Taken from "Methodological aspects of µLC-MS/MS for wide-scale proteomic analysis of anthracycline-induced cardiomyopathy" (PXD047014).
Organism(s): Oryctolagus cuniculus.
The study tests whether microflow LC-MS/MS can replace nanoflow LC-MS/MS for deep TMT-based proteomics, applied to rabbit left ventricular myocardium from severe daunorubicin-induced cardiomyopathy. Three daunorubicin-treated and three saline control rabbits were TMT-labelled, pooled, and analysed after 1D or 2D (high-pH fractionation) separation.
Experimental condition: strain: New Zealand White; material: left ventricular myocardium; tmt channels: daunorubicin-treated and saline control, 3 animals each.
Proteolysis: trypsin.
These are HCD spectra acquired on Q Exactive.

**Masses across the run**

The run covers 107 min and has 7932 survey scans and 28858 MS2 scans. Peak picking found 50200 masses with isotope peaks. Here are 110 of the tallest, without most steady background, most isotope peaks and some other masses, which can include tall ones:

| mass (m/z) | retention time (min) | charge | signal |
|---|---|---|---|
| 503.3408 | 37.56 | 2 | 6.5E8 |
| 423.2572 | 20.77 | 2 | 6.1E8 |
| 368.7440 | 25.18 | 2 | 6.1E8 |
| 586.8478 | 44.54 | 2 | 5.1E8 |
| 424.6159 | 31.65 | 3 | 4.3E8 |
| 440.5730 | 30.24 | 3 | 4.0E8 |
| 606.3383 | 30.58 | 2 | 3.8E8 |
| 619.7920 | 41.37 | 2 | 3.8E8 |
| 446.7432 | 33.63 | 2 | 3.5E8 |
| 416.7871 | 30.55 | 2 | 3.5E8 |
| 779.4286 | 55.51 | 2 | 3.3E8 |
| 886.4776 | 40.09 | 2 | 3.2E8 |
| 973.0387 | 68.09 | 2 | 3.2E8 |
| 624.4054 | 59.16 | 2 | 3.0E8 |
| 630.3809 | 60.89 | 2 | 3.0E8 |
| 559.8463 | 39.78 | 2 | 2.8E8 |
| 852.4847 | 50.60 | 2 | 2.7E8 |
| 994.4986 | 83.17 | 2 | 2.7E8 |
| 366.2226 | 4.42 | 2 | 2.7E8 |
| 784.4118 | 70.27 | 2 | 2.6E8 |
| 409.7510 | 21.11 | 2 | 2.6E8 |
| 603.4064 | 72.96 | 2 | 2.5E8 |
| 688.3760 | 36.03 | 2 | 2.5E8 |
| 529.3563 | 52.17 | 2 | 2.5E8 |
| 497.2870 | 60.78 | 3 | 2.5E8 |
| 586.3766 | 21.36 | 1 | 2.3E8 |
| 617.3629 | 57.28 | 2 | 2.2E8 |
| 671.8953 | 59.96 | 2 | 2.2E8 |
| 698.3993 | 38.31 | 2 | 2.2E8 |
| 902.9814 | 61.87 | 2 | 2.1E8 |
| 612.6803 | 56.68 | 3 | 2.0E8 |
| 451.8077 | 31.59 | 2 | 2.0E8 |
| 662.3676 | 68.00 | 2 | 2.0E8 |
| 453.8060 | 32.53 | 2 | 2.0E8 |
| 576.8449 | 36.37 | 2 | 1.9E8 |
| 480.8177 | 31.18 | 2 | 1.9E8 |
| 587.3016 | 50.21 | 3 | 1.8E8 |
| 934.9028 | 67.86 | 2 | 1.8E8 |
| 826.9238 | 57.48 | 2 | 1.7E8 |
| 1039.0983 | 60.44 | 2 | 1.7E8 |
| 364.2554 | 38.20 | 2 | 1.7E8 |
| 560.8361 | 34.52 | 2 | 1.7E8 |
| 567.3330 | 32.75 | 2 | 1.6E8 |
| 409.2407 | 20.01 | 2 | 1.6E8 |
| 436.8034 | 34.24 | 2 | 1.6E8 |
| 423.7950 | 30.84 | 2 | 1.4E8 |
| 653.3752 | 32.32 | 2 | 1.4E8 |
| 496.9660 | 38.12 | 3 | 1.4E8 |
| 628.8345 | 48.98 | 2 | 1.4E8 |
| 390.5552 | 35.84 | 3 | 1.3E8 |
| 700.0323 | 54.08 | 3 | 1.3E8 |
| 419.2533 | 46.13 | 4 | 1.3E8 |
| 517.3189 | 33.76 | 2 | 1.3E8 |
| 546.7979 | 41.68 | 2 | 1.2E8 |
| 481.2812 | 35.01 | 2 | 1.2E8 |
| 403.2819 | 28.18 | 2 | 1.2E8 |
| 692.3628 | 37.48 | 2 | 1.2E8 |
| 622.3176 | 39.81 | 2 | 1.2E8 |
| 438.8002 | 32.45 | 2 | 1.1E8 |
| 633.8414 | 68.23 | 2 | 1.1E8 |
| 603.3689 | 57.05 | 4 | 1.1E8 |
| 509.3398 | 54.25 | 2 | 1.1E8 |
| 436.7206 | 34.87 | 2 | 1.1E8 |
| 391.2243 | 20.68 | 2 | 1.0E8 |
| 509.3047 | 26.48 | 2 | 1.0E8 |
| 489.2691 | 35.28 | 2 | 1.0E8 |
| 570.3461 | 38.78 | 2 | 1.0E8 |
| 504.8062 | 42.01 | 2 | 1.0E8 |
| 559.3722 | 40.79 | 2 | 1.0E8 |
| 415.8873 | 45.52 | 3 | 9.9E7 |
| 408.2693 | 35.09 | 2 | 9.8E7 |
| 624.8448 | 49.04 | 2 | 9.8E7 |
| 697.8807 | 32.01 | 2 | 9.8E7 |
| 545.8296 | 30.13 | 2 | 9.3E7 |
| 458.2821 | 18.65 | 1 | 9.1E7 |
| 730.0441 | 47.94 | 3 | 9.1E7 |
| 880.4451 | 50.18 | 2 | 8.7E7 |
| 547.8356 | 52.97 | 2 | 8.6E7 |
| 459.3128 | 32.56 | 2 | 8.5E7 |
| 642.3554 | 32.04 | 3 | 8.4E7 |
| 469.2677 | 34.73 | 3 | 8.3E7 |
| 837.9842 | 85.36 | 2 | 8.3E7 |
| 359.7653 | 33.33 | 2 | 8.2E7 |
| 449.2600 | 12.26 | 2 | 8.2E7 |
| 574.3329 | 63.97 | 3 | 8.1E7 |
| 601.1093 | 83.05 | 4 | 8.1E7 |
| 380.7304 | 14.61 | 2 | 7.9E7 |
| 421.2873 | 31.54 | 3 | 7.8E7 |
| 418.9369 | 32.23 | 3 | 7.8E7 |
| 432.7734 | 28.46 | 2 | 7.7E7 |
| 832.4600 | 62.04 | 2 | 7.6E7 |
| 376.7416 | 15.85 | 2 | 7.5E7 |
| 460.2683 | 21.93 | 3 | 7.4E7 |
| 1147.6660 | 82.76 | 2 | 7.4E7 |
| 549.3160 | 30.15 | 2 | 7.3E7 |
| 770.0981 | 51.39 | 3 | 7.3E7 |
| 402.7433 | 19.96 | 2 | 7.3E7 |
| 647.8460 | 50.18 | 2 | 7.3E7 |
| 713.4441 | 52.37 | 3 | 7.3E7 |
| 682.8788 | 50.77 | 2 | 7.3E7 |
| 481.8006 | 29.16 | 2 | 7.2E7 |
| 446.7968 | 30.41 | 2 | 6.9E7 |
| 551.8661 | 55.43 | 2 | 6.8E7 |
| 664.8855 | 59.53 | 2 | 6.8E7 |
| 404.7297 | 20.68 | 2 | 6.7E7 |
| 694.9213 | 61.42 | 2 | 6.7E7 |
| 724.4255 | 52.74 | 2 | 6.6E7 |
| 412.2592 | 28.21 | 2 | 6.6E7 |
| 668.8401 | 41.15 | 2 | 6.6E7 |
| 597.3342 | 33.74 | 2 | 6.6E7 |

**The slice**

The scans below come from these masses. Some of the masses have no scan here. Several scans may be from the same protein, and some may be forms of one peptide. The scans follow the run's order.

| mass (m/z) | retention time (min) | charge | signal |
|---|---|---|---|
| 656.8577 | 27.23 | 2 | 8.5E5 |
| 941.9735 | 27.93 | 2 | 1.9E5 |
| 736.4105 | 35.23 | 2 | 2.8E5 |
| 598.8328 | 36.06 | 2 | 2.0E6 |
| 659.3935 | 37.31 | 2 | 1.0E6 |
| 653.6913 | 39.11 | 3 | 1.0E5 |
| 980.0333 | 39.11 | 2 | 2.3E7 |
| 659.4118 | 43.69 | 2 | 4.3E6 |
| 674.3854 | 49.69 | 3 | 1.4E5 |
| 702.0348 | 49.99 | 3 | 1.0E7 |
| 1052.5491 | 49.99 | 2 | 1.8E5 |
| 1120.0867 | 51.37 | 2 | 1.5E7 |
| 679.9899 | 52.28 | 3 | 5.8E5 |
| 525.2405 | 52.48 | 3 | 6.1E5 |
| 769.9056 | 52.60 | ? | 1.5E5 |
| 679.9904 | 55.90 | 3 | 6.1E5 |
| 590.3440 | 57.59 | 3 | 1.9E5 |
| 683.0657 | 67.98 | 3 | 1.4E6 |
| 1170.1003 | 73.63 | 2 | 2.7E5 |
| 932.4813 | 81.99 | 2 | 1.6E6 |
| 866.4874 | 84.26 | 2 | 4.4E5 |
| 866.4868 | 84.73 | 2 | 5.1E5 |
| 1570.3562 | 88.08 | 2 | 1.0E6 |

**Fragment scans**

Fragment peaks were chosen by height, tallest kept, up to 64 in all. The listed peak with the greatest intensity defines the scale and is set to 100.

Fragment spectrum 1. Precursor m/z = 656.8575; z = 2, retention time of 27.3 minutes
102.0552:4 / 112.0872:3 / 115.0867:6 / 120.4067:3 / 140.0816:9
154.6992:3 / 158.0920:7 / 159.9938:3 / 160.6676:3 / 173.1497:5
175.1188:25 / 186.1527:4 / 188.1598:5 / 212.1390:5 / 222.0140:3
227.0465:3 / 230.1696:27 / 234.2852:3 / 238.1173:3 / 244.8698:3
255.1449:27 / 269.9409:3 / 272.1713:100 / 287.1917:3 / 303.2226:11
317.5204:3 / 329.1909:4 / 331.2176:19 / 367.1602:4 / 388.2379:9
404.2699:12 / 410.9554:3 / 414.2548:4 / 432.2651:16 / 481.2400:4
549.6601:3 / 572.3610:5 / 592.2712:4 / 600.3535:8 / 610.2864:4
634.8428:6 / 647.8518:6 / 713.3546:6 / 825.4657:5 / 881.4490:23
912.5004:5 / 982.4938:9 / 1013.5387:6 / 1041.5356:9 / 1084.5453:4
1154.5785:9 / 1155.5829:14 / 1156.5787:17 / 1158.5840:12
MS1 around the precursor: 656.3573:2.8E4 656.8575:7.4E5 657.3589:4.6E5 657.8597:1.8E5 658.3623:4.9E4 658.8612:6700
Candidate sequences:
1. (+229.16)-TTPAGPASEPR, 99%
From: Taxilin beta (TXLNB, G1TB60)
Peak annotations:
175.1188  y1
272.1713  y2
713.3546  y7
881.4490  y9
982.4938  y10
331.2176  b1
432.2651  b2
600.3535  b4
825.4657  b7
912.5004  b8
1041.5356  b9
158.0920  y1-NH3
255.1449  y2-NH3
414.2548  b2-H2O
303.2226  a1
404.2699  a2
572.3610  a4
1013.5387  a9
647.8518  precursor-H2O++
481.2400  int(PAGPAS)
102.0552  immonium E
112.0872  immonium R-NH3
230.1696  tag ion

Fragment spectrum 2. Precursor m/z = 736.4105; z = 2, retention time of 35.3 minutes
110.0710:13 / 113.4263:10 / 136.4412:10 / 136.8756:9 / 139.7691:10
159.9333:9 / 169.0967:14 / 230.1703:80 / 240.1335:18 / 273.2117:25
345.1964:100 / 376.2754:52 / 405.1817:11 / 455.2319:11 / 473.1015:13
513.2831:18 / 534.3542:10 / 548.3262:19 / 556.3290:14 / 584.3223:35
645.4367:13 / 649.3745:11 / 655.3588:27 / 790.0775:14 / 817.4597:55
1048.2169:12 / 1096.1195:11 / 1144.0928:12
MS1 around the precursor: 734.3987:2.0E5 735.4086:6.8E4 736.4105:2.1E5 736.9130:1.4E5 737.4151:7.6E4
Candidate sequences:
1. (+229.16)-DPAAAPATGN(+0.98)K(+229.16), 98%
From: 2-oxoglutarate dehydrogenase complex component E1 (OGDH, G1SHI9)
Peak annotations:
376.2754  y1
548.3262  y3
649.3745  y4
817.4597  y6
345.1964  b1
513.2831  b3
584.3223  b4
655.3588  b5
556.3290  a4
169.0967  int(PA)
240.1335  int(PAA)
230.1703  tag ion

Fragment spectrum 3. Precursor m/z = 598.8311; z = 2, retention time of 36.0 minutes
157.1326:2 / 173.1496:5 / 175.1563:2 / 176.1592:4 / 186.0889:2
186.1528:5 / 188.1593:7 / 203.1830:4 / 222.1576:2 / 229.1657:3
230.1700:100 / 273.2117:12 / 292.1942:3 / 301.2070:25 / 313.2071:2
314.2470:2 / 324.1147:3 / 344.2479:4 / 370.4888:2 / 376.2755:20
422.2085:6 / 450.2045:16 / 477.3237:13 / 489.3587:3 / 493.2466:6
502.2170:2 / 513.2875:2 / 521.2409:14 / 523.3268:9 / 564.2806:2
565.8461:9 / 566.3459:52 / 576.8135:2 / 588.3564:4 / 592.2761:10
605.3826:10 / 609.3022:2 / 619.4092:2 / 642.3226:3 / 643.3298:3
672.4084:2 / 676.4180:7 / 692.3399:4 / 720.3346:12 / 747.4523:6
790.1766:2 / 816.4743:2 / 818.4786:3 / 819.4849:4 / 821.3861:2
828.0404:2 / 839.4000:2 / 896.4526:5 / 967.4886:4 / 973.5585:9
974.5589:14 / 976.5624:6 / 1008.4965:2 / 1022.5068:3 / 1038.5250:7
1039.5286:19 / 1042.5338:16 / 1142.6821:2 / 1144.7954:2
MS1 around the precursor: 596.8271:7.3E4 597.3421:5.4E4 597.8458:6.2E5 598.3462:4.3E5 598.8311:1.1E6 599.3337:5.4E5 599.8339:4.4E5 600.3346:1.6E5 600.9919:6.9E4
Candidate sequences:
1. (+229.16)-AC(+45.99)AAQTK(+229.16), 99%
From: 26S proteasome regulatory subunit 6A (PSMC3, G1TLQ8)
Peak annotations:
376.2755  y1
477.3237  y2
605.3826  y3
676.4180  y4
747.4523  y5
896.4526  y6
301.2070  b1
450.2045  b2
521.2409  b3
592.2761  b4
720.3346  b5
821.3861  b6
588.3564  y3-NH3
273.2117  a1
422.2085  a2
493.2466  a3
564.2806  a4
692.3399  a5
230.1700  tag ion

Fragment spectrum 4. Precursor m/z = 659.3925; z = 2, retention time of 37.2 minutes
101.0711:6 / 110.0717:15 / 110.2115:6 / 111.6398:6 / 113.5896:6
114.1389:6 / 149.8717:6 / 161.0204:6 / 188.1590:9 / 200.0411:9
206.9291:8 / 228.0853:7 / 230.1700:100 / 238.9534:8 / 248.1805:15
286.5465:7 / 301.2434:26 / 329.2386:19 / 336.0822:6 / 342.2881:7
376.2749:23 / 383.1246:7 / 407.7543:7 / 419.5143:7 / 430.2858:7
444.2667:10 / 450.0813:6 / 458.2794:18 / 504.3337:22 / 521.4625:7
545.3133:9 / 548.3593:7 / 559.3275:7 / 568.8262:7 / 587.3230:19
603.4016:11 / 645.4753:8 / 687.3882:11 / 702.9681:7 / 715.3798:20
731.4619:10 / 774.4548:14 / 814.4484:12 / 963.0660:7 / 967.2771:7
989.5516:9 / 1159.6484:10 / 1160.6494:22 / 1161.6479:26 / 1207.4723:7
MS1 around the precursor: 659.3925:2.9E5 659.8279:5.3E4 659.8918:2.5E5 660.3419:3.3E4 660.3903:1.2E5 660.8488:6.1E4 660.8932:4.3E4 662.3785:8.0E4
Candidate sequences:
1. (+229.16)-VEEQVQK(+229.16), 90%
From: Trifunctional enzyme subunit alpha, mitochondrial (HADHA, G1SXX5)
Peak annotations:
376.2749  y1
504.3337  y2
603.4016  y3
731.4619  y4
989.5516  y6
329.2386  b1
458.2794  b2
587.3230  b3
715.3798  b4
814.4484  b5
301.2434  a1
430.2858  a2
559.3275  a3
687.3882  a4
101.0711  immonium Q
230.1700  tag ion

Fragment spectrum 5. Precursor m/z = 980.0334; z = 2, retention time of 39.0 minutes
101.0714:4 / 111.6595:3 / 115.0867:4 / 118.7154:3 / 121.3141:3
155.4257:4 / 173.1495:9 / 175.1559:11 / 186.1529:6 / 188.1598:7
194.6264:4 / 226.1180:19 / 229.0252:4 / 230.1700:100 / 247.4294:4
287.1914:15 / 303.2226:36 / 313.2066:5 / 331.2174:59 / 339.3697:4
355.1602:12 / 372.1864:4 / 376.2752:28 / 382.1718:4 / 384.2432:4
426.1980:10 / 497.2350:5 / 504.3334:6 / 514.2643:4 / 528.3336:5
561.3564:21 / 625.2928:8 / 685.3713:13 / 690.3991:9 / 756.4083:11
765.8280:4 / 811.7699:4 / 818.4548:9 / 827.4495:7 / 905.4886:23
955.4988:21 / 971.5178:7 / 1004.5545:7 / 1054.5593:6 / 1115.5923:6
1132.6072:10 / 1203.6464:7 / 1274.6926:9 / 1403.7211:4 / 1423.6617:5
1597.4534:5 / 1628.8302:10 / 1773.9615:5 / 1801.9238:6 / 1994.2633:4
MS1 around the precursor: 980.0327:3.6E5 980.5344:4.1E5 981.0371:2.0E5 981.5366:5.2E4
Candidate sequences:
1. (+229.16)-TPQEAAQVSQEGQK(+229.16), 99%
From: Trifunctional enzyme subunit alpha, mitochondrial (HADHA, G1SXX5)
Peak annotations:
376.2752  y1
504.3334  y2
561.3564  y3
690.3991  y4
818.4548  y5
905.4886  y6
1004.5545  y7
1132.6072  y8
1203.6464  y9
1274.6926  y10
1403.7211  y11
1628.8302  y13
331.2174  b1
685.3713  b4
756.4083  b5
827.4495  b6
955.4988  b7
1054.5593  b8
1115.5923  y8-NH3
303.2226  a1
528.3336  a3
971.5178  precursor-NH3++
226.1180  int(PQ)
355.1602  int(PQE)
426.1980  int(PQEA)
497.2350  int(PQEAA)
625.2928  int(PQEAAQ)
101.0714  immonium Q
230.1700  tag ion

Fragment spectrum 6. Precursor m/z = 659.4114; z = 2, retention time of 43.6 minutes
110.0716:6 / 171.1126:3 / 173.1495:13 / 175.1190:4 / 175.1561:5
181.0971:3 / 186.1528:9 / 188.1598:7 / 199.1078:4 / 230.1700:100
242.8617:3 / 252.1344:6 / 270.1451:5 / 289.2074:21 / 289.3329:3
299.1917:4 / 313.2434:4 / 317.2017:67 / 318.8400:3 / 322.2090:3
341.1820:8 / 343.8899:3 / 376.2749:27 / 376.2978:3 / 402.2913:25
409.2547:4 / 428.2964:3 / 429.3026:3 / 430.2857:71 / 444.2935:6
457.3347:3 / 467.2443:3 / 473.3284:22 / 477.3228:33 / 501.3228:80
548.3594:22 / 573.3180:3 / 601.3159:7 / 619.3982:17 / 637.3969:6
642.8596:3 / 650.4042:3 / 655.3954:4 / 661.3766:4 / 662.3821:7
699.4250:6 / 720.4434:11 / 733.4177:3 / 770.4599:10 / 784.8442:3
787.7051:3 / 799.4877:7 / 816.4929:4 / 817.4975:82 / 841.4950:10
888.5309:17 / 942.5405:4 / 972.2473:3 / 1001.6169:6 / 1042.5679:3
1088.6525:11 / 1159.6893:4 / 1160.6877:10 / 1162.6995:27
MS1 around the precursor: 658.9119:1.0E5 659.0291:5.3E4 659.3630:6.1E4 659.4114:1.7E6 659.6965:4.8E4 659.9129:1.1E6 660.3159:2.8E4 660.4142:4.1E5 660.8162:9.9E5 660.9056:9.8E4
Candidate sequences:
1. (+229.16)-SLAPTAATK(+229.16), 99%
From: Inter-alpha-trypsin inhibitor heavy chain 2 (ITIH2, A0A5F9DNT2)
Peak annotations:
376.2749  y1
477.3228  y2
548.3594  y3
619.3982  y4
720.4434  y5
817.4975  y6
409.2547  y6++
888.5309  y7
1001.6169  y8
317.2017  b1
430.2857  b2
501.3228  b3
699.4250  b5
770.4599  b6
841.4950  b7
942.5405  b8
799.4877  y6-H2O
289.2074  a1
402.2913  a2
473.3284  a3
650.4042  precursor-H2O++
171.1126  int(PT-CO)
181.0971  int(PT-H2O)
199.1078  int(PT)
252.1344  int(APT-H2O)
270.1451  int(APT)
341.1820  int(APTA)
230.1700  tag ion

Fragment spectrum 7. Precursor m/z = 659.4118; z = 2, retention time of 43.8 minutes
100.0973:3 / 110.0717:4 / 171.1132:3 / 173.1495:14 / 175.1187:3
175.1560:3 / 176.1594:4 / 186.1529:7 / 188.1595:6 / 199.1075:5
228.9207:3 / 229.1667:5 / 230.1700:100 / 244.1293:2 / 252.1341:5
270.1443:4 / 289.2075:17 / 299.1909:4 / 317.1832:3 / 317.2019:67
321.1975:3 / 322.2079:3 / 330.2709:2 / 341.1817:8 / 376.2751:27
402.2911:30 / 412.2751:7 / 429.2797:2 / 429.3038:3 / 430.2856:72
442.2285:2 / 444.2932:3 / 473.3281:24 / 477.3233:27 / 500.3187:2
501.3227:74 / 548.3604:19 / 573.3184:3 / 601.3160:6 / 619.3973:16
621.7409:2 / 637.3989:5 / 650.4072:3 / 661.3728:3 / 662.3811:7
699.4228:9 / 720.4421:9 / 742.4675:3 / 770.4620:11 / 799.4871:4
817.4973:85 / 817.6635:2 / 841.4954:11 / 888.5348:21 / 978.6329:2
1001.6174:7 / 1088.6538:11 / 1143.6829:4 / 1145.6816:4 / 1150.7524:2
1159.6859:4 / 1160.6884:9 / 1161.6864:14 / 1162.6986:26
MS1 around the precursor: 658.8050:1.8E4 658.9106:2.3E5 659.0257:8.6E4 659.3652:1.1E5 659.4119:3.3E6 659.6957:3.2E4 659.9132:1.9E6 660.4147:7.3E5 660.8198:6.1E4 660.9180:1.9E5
Same precursor as scan 6 and at about the same time. The peaks in common include that scan's y1, y2, y3, y4, y5, y6, y7 and y8.
Candidate sequences:
1. (+229.16)-SLAPTAATK(+229.16), 99%
From: Inter-alpha-trypsin inhibitor heavy chain 2 (ITIH2, A0A5F9DNT2)
Peak annotations:
376.2751  y1
477.3233  y2
548.3604  y3
619.3973  y4
720.4421  y5
817.4973  y6
888.5348  y7
1001.6174  y8
317.2019  b1
430.2856  b2
501.3227  b3
699.4228  b5
770.4620  b6
841.4954  b7
799.4871  y6-H2O
412.2751  b2-H2O
289.2075  a1
402.2911  a2
473.3281  a3
742.4675  a6
650.4072  precursor-H2O++
171.1132  int(PT-CO)
199.1075  int(PT)
244.1293  int(TAA)
252.1341  int(APT-H2O)
270.1443  int(APT)
341.1817  int(APTA)
442.2285  int(PTAAT)
230.1700  tag ion

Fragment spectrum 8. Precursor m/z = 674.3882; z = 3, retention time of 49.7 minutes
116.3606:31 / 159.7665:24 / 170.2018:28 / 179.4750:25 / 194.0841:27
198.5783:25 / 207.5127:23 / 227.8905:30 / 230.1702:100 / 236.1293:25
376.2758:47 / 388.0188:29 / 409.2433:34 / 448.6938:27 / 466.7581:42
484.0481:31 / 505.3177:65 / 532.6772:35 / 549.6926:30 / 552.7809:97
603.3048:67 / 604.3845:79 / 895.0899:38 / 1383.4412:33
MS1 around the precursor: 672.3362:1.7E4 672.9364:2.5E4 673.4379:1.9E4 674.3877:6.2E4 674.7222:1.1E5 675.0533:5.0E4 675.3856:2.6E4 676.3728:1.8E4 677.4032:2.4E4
Candidate sequences:
1. (+229.16)-K(+229.16)DDDGDTIVVEK(+229.16), 95%
From: Syntaxin-2 (STX2, A0A5F9D6R4)
Peak annotations:
376.2758  y1
505.3177  y2
604.3845  y3
409.2433  b3++
466.7581  b4++
552.7809  b6++
603.3048  b7++
230.1702  tag ion

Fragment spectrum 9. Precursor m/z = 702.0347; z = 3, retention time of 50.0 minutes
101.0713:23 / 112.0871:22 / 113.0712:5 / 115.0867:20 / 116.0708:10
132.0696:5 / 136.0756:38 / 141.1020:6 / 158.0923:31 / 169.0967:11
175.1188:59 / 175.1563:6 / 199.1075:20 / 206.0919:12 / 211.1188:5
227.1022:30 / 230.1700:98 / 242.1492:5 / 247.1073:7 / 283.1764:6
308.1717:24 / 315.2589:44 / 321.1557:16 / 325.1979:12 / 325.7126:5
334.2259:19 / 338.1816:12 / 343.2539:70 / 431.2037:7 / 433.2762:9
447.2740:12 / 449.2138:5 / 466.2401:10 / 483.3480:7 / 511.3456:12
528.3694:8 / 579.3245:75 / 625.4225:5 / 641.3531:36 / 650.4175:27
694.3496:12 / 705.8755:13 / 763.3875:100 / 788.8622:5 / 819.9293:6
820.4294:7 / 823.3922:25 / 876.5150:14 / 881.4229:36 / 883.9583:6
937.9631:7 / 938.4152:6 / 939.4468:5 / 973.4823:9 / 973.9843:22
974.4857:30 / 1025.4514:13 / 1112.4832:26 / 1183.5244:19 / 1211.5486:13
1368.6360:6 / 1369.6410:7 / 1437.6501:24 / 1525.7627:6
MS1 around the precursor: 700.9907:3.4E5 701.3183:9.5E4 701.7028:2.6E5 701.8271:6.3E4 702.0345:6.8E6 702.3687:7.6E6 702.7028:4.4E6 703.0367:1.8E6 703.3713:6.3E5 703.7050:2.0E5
Candidate sequences:
1. (+229.16)-LPARPEVSSDEDIQYR, 99%
From: Trifunctional enzyme subunit alpha, mitochondrial (HADHA, G1SXX5)
Peak annotations:
175.1188  y1
338.1816  y2
466.2401  y3
579.3245  y4
694.3496  y5
823.3922  y6
938.4152  y7
1025.4514  y8
1112.4832  y9
1211.5486  y10
1437.6501  y12
881.4229  y15++
343.2539  b1
511.3456  b3
334.2259  b4++
447.2740  b6++
641.3531  b10++
705.8755  b11++
1525.7627  b12
763.3875  b12++
819.9293  b13++
883.9583  b14++
158.0923  y1-NH3
321.1557  y2-NH3
449.2138  y3-NH3
788.8622  y13-NH3++
650.4175  b4-NH3
325.7126  b4-NH3++
876.5150  b6-NH3
315.2589  a1
483.3480  a3
141.1020  int(PA-CO)
169.0967  int(PA)
199.1075  int(PE-CO)
227.1022  int(PE)
242.1492  int(IQ)
325.1979  int(PAR)
101.0713  immonium Q
112.0871  immonium R-NH3
136.0756  immonium Y
230.1700  tag ion
820.4294  b13++ isotope

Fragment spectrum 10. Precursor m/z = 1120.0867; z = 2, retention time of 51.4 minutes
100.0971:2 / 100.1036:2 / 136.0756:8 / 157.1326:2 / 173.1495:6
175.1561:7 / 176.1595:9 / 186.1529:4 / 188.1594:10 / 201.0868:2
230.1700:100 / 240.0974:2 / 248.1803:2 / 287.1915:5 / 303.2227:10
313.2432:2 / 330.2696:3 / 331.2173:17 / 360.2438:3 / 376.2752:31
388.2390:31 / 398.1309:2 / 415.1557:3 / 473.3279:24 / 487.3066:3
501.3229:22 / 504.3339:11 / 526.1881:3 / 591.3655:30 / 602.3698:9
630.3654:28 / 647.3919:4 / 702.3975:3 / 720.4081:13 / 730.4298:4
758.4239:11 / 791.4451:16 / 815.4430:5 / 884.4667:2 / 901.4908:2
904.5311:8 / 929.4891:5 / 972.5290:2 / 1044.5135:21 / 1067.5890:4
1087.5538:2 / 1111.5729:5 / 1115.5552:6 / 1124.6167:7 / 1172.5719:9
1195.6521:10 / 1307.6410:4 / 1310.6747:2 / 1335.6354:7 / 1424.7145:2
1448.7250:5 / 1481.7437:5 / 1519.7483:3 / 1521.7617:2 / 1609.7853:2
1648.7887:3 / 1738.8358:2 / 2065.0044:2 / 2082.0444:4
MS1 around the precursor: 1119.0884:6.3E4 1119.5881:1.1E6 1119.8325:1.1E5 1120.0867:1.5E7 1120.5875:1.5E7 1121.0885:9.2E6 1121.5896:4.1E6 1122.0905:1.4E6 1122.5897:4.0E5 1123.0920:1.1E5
Candidate sequences:
1. (+229.16)-TGIEQGNDAGYLAESQK(+229.16), 99%
From: Trifunctional enzyme subunit alpha, mitochondrial (HADHA, G1SXX5)
Peak annotations:
376.2752  y1
504.3339  y2
591.3655  y3
720.4081  y4
791.4451  y5
904.5311  y6
1067.5890  y7
1124.6167  y8
1195.6521  y9
1310.6747  y10
1424.7145  y11
1481.7437  y12
1609.7853  y13
1738.8358  y14
331.2173  b1
388.2390  b2
501.3229  b3
630.3654  b4
758.4239  b5
815.4430  b6
929.4891  b7
1044.5135  b8
1115.5552  b9
1172.5719  b10
1335.6354  b11
1448.7250  b12
1519.7483  b13
1648.7887  b14
487.3066  y2-NH3
702.3975  y4-H2O
303.2227  a1
360.2438  a2
473.3279  a3
602.3698  a4
730.4298  a5
901.4908  a7
1087.5538  a9
1307.6410  a11
1111.5729  precursor-NH3++
201.0868  int(AE)
415.1557  int(QGND)
136.0756  immonium Y
230.1700  tag ion

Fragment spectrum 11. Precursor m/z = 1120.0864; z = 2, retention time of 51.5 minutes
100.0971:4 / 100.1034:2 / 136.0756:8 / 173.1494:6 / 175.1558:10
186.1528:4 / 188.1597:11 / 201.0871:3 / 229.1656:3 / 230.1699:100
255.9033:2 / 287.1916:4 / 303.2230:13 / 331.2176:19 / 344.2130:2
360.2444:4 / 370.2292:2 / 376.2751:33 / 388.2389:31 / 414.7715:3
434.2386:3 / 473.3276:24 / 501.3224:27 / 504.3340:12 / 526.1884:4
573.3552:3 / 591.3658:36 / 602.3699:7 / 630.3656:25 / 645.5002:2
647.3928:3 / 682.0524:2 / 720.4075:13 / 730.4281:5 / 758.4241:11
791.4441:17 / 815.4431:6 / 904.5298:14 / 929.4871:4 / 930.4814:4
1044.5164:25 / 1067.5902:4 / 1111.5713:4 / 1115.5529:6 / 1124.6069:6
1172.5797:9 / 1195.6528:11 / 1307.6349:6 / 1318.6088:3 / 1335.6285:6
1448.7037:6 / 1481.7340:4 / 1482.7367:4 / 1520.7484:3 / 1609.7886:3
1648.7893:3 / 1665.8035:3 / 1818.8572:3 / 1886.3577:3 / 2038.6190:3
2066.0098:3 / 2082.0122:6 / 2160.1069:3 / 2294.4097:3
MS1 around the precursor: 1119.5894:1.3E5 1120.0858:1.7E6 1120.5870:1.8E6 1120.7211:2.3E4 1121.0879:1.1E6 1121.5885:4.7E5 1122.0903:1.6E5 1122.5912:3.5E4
Same precursor as scan 10 and at about the same time. Shared peaks include scan 10's y4, y5, y6, y7, y8, y9, y12 and y13.
Candidate sequences:
1. (+229.16)-TGIEQGNDAGYLAESQK(+229.16), 99%
From: Trifunctional enzyme subunit alpha, mitochondrial (HADHA, G1SXX5)
Peak annotations:
376.2751  y1
504.3340  y2
591.3658  y3
720.4075  y4
791.4441  y5
904.5298  y6
1067.5902  y7
1124.6069  y8
1195.6528  y9
1481.7340  y12
1609.7886  y13
331.2176  b1
388.2389  b2
501.3224  b3
630.3656  b4
758.4241  b5
815.4431  b6
929.4871  b7
1044.5164  b8
1115.5529  b9
1172.5797  b10
1335.6285  b11
1648.7893  b14
573.3552  y3-H2O
370.2292  b2-H2O
1318.6088  b11-NH3
303.2230  a1
360.2444  a2
473.3276  a3
602.3699  a4
730.4281  a5
1307.6349  a11
1111.5713  precursor-NH3++
201.0871  int(AE)
136.0756  immonium Y
230.1699  tag ion
1482.7367  y12 isotope

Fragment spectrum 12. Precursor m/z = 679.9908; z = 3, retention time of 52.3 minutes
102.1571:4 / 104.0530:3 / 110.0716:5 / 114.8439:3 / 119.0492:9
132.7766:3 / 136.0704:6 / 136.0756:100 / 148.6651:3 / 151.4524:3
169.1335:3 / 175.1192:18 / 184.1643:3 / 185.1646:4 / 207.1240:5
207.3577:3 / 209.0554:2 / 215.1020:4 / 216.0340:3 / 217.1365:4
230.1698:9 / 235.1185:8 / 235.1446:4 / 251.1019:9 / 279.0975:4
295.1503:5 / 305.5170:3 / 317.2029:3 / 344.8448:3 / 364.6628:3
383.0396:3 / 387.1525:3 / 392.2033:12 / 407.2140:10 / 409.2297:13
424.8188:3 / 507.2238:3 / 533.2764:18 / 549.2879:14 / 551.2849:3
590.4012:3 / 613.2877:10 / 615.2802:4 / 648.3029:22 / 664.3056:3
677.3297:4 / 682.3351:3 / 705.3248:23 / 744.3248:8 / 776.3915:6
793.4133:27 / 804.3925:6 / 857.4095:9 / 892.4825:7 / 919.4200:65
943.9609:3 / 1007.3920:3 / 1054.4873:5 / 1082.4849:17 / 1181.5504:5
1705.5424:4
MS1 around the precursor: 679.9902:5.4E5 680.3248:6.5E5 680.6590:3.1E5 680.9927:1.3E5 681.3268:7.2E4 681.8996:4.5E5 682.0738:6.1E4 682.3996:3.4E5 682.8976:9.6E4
Candidate sequences:
1. (+229.16)-SSEN(+0.98)GVDYVIMGM(+15.99)PHR, 95%
From: 2-oxoglutarate dehydrogenase complex component E1 (OGDH, G1SHI9)
Peak annotations:
175.1192  y1
409.2297  y3
613.2877  y5
744.3248  y6
857.4095  y7
317.2029  b1
533.2764  b3
648.3029  b4
705.3248  b5
804.3925  b6
919.4200  b7
1082.4849  b8
1181.5504  b9
295.1503  y2-NH3
392.2033  y3-NH3
549.2879  y5-CH4SO
793.4133  y7-CH4SO
892.4825  y8-CH4SO
677.3297  a5
1054.4873  a8
207.1240  int(PH-CO)
215.1020  int(VD)
235.1185  int(PH)
251.1019  int(DY-CO)
279.0975  int(DY)
387.1525  int(N(+0.98)GVD)
104.0530  immonium M
110.0716  immonium H
136.0756  immonium Y
230.1698  tag ion

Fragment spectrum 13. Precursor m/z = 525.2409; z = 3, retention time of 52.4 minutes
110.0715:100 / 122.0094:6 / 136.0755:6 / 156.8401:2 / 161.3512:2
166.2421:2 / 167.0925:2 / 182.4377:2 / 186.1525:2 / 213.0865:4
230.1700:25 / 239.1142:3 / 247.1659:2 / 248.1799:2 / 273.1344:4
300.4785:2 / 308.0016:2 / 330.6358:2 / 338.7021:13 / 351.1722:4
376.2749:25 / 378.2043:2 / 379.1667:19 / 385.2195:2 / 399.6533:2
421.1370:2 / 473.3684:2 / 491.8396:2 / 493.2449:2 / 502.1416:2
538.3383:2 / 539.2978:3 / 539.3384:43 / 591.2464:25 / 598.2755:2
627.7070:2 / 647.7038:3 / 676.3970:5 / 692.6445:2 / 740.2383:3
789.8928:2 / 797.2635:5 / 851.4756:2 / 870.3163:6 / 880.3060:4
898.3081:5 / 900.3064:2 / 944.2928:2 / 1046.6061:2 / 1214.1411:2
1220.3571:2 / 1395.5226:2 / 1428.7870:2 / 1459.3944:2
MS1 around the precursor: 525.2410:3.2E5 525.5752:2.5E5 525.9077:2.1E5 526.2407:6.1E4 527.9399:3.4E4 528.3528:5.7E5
Candidate sequences:
1. (+229.16)-C(+45.99)PN(+0.98)C(+45.99)GTHYK(+229.16), 98%
From: Cytochrome c oxidase subunit 5B, mitochondrial (COX5B, G1TCZ0)
Peak annotations:
376.2749  y1
539.3384  y2
676.3970  y3
338.7021  y3++
598.2755  y8++
379.1667  b1
591.2464  b3
740.2383  b4
797.2635  b5
898.3081  b6
880.3060  b6-H2O
351.1722  a1
870.3163  a6
213.0865  int(PN(+0.98))
239.1142  int(TH)
110.0715  immonium H
136.0755  immonium Y
230.1700  tag ion

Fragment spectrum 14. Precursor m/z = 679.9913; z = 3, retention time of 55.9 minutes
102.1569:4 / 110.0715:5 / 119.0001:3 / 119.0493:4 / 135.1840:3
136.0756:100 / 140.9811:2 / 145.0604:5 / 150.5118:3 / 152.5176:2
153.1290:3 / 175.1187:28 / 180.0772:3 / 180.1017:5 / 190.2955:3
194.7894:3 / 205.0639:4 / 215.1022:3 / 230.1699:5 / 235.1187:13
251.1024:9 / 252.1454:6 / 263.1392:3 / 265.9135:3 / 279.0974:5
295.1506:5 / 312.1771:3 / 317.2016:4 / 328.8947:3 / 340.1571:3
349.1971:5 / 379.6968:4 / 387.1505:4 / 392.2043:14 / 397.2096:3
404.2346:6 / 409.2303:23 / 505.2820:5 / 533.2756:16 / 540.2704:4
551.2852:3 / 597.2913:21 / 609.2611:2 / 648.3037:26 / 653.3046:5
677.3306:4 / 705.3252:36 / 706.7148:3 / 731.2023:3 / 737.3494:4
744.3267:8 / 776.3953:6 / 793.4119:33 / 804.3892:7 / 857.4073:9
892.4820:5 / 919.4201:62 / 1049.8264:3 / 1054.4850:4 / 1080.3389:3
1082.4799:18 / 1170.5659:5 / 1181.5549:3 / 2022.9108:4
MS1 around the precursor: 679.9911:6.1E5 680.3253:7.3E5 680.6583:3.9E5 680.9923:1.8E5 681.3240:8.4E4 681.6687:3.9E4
The same precursor as scan 12, but 4 min later. A modification may sit on another residue here, which would move the fragments between the two sites. The peaks in common include that scan's b6, b7, b8, b9, y1, y3, y6 and y7.
Candidate sequences:
1. (+229.16)-SSEN(+0.98)GVDYVIM(+15.99)GMPHR, 99%
From: 2-oxoglutarate dehydrogenase complex component E1 (OGDH, G1SHI9)
Peak annotations:
175.1187  y1
312.1771  y2
409.2303  y3
540.2704  y4
597.2913  y5
744.3267  y6
857.4073  y7
317.2016  b1
404.2346  b2
533.2756  b3
648.3037  b4
705.3252  b5
804.3892  b6
919.4201  b7
1082.4799  b8
1181.5549  b9
295.1506  y2-NH3
392.2043  y3-NH3
793.4119  y7-CH4SO
892.4820  y8-CH4SO
1170.5659  y10-CH4SO
505.2820  a3
677.3306  a5
776.3953  a6
1054.4850  a8
205.0639  int(M(+15.99)G)
215.1022  int(VD)
235.1187  int(PH)
251.1024  int(DY-CO)
263.1392  int(YV)
279.0974  int(DY)
387.1505  int(N(+0.98)GVD)
110.0715  immonium H
136.0756  immonium Y
230.1699  tag ion

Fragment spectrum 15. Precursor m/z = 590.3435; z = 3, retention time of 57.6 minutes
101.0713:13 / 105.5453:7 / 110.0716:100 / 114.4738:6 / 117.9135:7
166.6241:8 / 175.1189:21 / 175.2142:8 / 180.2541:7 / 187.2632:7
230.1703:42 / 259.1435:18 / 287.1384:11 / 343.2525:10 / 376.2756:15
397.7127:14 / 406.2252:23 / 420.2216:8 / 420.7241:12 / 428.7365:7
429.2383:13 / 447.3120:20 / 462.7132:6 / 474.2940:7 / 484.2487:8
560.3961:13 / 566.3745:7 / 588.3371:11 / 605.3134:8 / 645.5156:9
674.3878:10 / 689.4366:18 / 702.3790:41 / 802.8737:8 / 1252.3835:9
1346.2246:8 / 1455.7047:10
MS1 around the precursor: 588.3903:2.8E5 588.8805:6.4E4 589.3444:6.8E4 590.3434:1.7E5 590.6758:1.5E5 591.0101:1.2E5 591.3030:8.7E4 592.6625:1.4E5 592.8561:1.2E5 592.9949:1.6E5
Candidate sequences:
1. (+229.16)-LMNNHQLELAK(+229.16), 99%
From: UDP-N-acetylglucosamine transferase subunit ALG13 (ZNF746, A0A5F9CNX9)
Peak annotations:
376.2756  y1
447.3120  y2
560.3961  y3
689.4366  y4
343.2525  b1
474.2940  b2
588.3371  b3
702.3790  b4
420.2216  b5++
484.2487  b6++
605.3134  b8++
674.3878  a4
101.0713  immonium Q
110.0716  immonium H
230.1703  tag ion

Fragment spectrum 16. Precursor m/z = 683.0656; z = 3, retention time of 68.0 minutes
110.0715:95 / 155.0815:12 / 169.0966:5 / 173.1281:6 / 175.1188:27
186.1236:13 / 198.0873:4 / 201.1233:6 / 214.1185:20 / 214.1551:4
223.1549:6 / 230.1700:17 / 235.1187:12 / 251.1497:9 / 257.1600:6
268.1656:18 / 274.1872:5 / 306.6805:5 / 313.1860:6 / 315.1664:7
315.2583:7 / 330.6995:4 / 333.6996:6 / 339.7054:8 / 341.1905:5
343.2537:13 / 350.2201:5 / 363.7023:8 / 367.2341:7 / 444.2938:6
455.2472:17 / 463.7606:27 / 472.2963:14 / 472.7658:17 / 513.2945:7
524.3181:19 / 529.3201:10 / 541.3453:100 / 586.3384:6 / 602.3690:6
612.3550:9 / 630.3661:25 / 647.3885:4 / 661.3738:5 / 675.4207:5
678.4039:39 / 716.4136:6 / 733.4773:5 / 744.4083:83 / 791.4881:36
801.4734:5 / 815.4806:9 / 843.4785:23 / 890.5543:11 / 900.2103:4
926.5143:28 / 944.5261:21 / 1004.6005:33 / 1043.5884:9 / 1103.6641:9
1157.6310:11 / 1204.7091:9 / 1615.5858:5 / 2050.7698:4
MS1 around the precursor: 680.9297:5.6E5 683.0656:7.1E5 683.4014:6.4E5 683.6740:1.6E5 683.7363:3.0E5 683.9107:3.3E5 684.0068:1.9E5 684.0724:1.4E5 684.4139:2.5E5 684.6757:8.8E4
Candidate sequences:
1. (+229.16)-LEGTNVTVNVLHPGIVR, 99%
From: Retinol dehydrogenase 14 (RDH14, G1U535)
Peak annotations:
175.1188  y1
274.1872  y2
444.2938  y4
541.3453  y5
678.4039  y6
339.7054  y6++
791.4881  y7
890.5543  y8
1004.6005  y9
1103.6641  y10
1204.7091  y11
343.2537  b1
472.2963  b2
529.3201  b3
630.3661  b4
744.4083  b5
843.4785  b6
944.5261  b7
1043.5884  b8
1157.6310  b9
257.1600  y2-NH3
524.3181  y5-NH3
661.3738  y6-NH3
612.3550  b4-H2O
926.5143  b7-H2O
315.2583  a1
602.3690  a4
716.4136  a5
815.4806  a6
155.0815  int(PG)
173.1281  int(VT-CO)
186.1236  int(NV-CO)
201.1233  int(VT)
214.1185  int(NV)
223.1549  int(LH-CO)
235.1187  int(HP)
251.1497  int(LH)
268.1656  int(PGI)
313.1860  int(VNV)
315.1664  int(TNV)
350.2201  int(VLH)
367.2341  int(PGIV)
110.0715  immonium H
230.1700  tag ion

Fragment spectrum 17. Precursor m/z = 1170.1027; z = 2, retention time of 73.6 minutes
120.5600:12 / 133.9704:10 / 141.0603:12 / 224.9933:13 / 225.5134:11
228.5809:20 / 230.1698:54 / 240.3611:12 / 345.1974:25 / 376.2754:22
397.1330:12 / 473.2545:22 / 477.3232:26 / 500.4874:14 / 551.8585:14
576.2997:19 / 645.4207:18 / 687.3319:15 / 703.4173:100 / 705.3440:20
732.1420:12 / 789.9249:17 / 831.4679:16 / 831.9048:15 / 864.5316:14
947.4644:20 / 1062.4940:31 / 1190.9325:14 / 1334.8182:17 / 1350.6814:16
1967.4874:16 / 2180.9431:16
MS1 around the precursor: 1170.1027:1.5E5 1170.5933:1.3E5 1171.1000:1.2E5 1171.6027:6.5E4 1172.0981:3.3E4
Candidate sequences:
1. (+229.16)-DQMTIEDLNEAFPETK(+229.16), 99%
From: ATP synthase peripheral stalk subunit d (ATP5PD, G1T9N2)
Peak annotations:
376.2754  y1
477.3232  y2
703.4173  y4
345.1974  b1
473.2545  b2
705.3440  b4
947.4644  b6
1062.4940  b7
687.3319  b4-H2O
576.2997  a3
230.1698  tag ion

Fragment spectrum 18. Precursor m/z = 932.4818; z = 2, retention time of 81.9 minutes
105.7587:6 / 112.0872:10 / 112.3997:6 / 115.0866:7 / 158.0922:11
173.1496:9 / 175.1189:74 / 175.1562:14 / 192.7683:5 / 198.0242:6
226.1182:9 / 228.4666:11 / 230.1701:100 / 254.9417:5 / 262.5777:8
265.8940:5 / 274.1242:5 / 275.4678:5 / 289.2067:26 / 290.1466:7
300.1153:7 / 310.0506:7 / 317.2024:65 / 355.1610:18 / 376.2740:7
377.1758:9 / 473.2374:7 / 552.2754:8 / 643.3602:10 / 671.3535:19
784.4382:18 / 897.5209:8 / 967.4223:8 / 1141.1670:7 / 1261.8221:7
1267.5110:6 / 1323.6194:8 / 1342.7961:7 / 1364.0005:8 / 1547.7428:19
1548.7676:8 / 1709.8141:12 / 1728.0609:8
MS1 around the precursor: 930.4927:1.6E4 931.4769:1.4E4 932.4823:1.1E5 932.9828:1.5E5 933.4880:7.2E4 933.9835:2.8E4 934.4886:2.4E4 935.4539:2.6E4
Candidate sequences:
1. (+229.16)-SPQELLC(+45.99)GASLISDR, 99%
From: Prothrombin (F2, P00735, Bos taurus), a common contaminant
Peak annotations:
175.1189  y1
290.1466  y2
377.1758  y3
967.4223  y9
1547.7428  y14
317.2024  b1
671.3535  b4
784.4382  b5
897.5209  b6
158.0922  y1-NH3
473.2374  y4-NH3
289.2067  a1
643.3602  a4
226.1182  int(PQ)
355.1610  int(PQE)
112.0872  immonium R-NH3
230.1701  tag ion

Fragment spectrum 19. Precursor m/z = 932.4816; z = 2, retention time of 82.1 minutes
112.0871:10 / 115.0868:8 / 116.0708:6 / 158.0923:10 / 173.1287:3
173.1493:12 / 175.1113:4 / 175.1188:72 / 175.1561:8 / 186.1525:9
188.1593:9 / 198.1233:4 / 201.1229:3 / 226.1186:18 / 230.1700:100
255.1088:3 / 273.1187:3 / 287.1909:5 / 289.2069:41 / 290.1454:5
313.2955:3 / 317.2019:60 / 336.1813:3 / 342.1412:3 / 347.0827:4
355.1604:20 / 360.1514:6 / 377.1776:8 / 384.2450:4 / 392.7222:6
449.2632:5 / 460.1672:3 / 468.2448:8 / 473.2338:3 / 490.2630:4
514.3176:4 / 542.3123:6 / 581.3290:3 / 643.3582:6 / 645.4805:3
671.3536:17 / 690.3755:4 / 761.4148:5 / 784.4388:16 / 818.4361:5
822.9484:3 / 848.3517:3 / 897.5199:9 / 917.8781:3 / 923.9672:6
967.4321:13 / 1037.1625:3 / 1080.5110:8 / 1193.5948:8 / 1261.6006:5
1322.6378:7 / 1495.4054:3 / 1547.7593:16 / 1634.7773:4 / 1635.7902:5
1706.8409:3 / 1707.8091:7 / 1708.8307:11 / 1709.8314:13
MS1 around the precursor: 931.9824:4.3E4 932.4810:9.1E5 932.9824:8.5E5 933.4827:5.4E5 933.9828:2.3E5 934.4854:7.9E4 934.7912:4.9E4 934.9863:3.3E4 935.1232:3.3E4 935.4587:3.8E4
Same precursor as scan 18 and at about the same time. Recurring here: scan 18's b4, b5, b6, y1, y2, y3, y9 and y14.
Candidate sequences:
1. (+229.16)-SPQELLC(+45.99)GASLISDR, 99%
From: Prothrombin (F2, P00735, Bos taurus), a common contaminant
Peak annotations:
175.1188  y1
290.1454  y2
377.1776  y3
490.2630  y4
690.3755  y6
761.4148  y7
818.4361  y8
967.4321  y9
1080.5110  y10
1193.5948  y11
1322.6378  y12
1547.7593  y14
317.2019  b1
542.3123  b3
671.3536  b4
784.4388  b5
897.5199  b6
1261.6006  b10
158.0923  y1-NH3
273.1187  y2-NH3
360.1514  y3-NH3
473.2338  y4-NH3
289.2069  a1
514.3176  a3
643.3582  a4
923.9672  precursor-NH3++
173.1287  int(SL-CO)
198.1233  int(PQ-CO)
201.1229  int(SL)
226.1186  int(PQ)
355.1604  int(PQE)
468.2448  int(PQEL)
581.3290  int(PQELL)
112.0871  immonium R-NH3
230.1700  tag ion

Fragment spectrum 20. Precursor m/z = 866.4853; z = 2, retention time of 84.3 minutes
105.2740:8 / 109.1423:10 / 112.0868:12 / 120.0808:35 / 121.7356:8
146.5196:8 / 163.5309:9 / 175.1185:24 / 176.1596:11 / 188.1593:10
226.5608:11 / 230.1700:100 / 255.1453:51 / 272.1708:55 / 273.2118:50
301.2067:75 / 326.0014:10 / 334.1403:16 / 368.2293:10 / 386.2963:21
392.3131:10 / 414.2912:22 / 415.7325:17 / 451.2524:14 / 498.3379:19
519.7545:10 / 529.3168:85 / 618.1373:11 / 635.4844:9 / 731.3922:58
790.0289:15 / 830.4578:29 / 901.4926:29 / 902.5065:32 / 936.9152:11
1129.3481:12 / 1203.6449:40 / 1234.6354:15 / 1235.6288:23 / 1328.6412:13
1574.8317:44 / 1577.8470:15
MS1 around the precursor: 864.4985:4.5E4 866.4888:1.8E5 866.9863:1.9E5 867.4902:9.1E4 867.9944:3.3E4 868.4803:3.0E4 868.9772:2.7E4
Candidate sequences:
1. (+229.16)-AIDW(+15.99)VAFGEIIPR, 90%
From: ATP synthase peripheral stalk subunit d (ATP5PD, G1T9N2)
Peak annotations:
175.1185  y1
272.1708  y2
498.3379  y4
902.5065  y8
1203.6449  y10
301.2067  b1
414.2912  b2
529.3168  b3
731.3922  b4
830.4578  b5
901.4926  b6
1234.6354  b9
255.1453  y2-NH3
368.2293  y3-NH3
273.2118  a1
386.2963  a2
334.1403  int(FGE)
112.0868  immonium R-NH3
120.0808  immonium F
230.1700  tag ion

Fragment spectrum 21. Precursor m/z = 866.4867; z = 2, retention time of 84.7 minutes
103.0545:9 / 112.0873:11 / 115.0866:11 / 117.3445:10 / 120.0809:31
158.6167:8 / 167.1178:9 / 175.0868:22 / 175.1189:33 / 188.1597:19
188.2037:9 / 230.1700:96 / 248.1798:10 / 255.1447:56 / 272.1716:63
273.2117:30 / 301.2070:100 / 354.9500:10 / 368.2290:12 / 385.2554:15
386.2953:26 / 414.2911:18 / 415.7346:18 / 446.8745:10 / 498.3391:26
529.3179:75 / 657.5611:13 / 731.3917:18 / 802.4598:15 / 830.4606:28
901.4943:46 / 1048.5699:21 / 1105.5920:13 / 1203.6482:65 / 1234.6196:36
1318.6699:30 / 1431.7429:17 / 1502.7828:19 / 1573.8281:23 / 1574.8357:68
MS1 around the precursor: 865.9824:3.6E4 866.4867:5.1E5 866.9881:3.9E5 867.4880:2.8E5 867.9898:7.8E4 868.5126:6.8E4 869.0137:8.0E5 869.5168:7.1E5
Same precursor as scan 20 and at about the same time. The peaks in common include that scan's b4, b5, b6, b9, y1, y2, y4 and y10.
Candidate sequences:
1. (+229.16)-AIDW(+15.99)VAFGEIIPR, 90%
From: ATP synthase peripheral stalk subunit d (ATP5PD, G1T9N2)
Peak annotations:
175.1189  y1
272.1716  y2
385.2554  y3
498.3391  y4
1203.6482  y10
1318.6699  y11
301.2070  b1
414.2911  b2
529.3179  b3
731.3917  b4
830.4606  b5
901.4943  b6
1048.5699  b7
1105.5920  b8
1234.6196  b9
255.1447  y2-NH3
368.2290  y3-NH3
273.2117  a1
386.2953  a2
802.4598  a5
112.0873  immonium R-NH3
120.0809  immonium F
230.1700  tag ion

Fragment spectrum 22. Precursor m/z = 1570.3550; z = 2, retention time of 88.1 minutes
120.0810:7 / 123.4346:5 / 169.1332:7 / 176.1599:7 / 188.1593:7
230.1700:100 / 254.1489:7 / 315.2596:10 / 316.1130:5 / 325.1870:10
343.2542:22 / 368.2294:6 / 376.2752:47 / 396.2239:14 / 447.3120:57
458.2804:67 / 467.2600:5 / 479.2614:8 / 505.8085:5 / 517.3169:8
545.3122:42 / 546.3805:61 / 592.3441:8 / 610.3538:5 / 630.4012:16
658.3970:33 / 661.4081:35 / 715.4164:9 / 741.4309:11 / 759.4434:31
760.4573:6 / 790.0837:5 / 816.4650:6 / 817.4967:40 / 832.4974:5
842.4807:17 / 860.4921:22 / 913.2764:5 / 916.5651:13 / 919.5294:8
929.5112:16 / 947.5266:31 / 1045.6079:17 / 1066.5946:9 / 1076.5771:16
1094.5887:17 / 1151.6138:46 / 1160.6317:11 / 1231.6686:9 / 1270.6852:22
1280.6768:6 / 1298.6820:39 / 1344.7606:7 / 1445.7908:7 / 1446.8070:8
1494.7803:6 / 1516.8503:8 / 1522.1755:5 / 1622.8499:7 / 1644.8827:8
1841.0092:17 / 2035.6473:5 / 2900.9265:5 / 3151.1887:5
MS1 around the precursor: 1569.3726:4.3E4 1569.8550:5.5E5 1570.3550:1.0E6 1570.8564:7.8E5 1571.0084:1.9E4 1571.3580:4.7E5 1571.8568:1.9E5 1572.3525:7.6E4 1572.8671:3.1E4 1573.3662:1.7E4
Candidate sequences:
1. (+229.16)-LDSLTTSFGFPVGAATLADEVGVDVAK(+229.16) selected as M+1, 99%
From: Trifunctional enzyme subunit alpha, mitochondrial (HADHA, G1SXX5)
Peak annotations:
376.2752  y1
447.3120  y2
546.3805  y3
661.4081  y4
817.4967  y6
916.5651  y7
1045.6079  y8
1160.6317  y9
1231.6686  y10
1344.7606  y11
1445.7908  y12
1516.8503  y13
1841.0092  y17
343.2542  b1
458.2804  b2
545.3122  b3
658.3970  b4
759.4434  b5
860.4921  b6
947.5266  b7
1094.5887  b8
1151.6138  b9
1298.6820  b10
1622.8499  b14
741.4309  b5-H2O
842.4807  b6-H2O
929.5112  b7-H2O
1076.5771  b8-H2O
1280.6768  b10-H2O
315.2596  a1
517.3169  a3
630.4012  a4
832.4974  a6
919.5294  a7
1066.5946  a8
1270.6852  a10
254.1489  int(PVG)
316.1130  int(ADE)
325.1870  int(PVGA)
396.2239  int(PVGAA)
120.0810  immonium F
230.1700  tag ion

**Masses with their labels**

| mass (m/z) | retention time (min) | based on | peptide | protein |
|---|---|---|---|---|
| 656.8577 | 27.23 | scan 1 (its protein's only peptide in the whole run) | (+229.16)-TTPAGPASEPR | TXLNB (rests on one peptide) |
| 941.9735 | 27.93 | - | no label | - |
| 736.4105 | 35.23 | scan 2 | (+229.16)-DPAAAPATGN(+0.98)K(+229.16) | OGDH |
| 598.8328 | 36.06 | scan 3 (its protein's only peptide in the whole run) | (+229.16)-AC(+45.99)AAQTK(+229.16) | PSMC3 (rests on one peptide) |
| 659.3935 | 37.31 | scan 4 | (+229.16)-VEEQVQK(+229.16) | HADHA |
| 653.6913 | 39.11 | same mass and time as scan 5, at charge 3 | (+229.16)-TPQEAAQVSQEGQK(+229.16) | HADHA |
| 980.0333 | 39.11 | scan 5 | (+229.16)-TPQEAAQVSQEGQK(+229.16) | HADHA |
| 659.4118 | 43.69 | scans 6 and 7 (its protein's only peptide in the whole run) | (+229.16)-SLAPTAATK(+229.16) | ITIH2 (rests on one peptide) |
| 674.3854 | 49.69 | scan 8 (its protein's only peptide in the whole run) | (+229.16)-K(+229.16)DDDGDTIVVEK(+229.16) | STX2 (rests on one peptide) |
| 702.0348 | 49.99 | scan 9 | (+229.16)-LPARPEVSSDEDIQYR | HADHA |
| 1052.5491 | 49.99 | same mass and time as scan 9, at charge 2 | (+229.16)-LPARPEVSSDEDIQYR | HADHA |
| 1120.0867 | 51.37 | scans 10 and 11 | (+229.16)-TGIEQGNDAGYLAESQK(+229.16) | HADHA |
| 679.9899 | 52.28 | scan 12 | (+229.16)-SSEN(+0.98)GVDYVIMGM(+15.99)PHR | OGDH |
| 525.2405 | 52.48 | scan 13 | (+229.16)-C(+45.99)PN(+0.98)C(+45.99)GTHYK(+229.16) | COX5B |
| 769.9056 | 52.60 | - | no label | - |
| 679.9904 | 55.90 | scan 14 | (+229.16)-SSEN(+0.98)GVDYVIM(+15.99)GMPHR | OGDH |
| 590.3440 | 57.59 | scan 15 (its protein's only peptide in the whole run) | (+229.16)-LMNNHQLELAK(+229.16) | ZNF746 (rests on one peptide) |
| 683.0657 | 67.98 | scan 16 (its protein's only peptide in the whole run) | (+229.16)-LEGTNVTVNVLHPGIVR | RDH14 (rests on one peptide) |
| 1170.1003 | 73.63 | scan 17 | (+229.16)-DQMTIEDLNEAFPETK(+229.16) | ATP5PD |
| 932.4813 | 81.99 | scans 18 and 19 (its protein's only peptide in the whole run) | (+229.16)-SPQELLC(+45.99)GASLISDR | F2 of Bos taurus, a contaminant (rests on one peptide) |
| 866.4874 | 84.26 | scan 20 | (+229.16)-AIDW(+15.99)VAFGEIIPR | ATP5PD |
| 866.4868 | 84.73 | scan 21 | (+229.16)-AIDW(+15.99)VAFGEIIPR | ATP5PD |
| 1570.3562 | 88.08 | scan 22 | (+229.16)-LDSLTTSFGFPVGAATLADEVGVDVAK(+229.16) selected as M+1 | HADHA |

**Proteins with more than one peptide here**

- Scans 2, 12 and 14: 2 peptides of 2-oxoglutarate dehydrogenase complex component E1 (OGDH, G1SHI9). These scans cover residues 291-306 and 983-993 of its 1050 residues.
- Scans 4, 5, 9, 10, 11 and 22: 5 peptides of Trifunctional enzyme subunit alpha, mitochondrial (HADHA, G1SXX5). These scans cover residues 112-125, 286-292, 310-326, 571-597 and 661-676 of its 797 residues.
- Scans 17, 20 and 21: 2 peptides of ATP synthase peripheral stalk subunit d (ATP5PD, G1T9N2). These scans cover residues 10-22 and 105-120 of its 137 residues.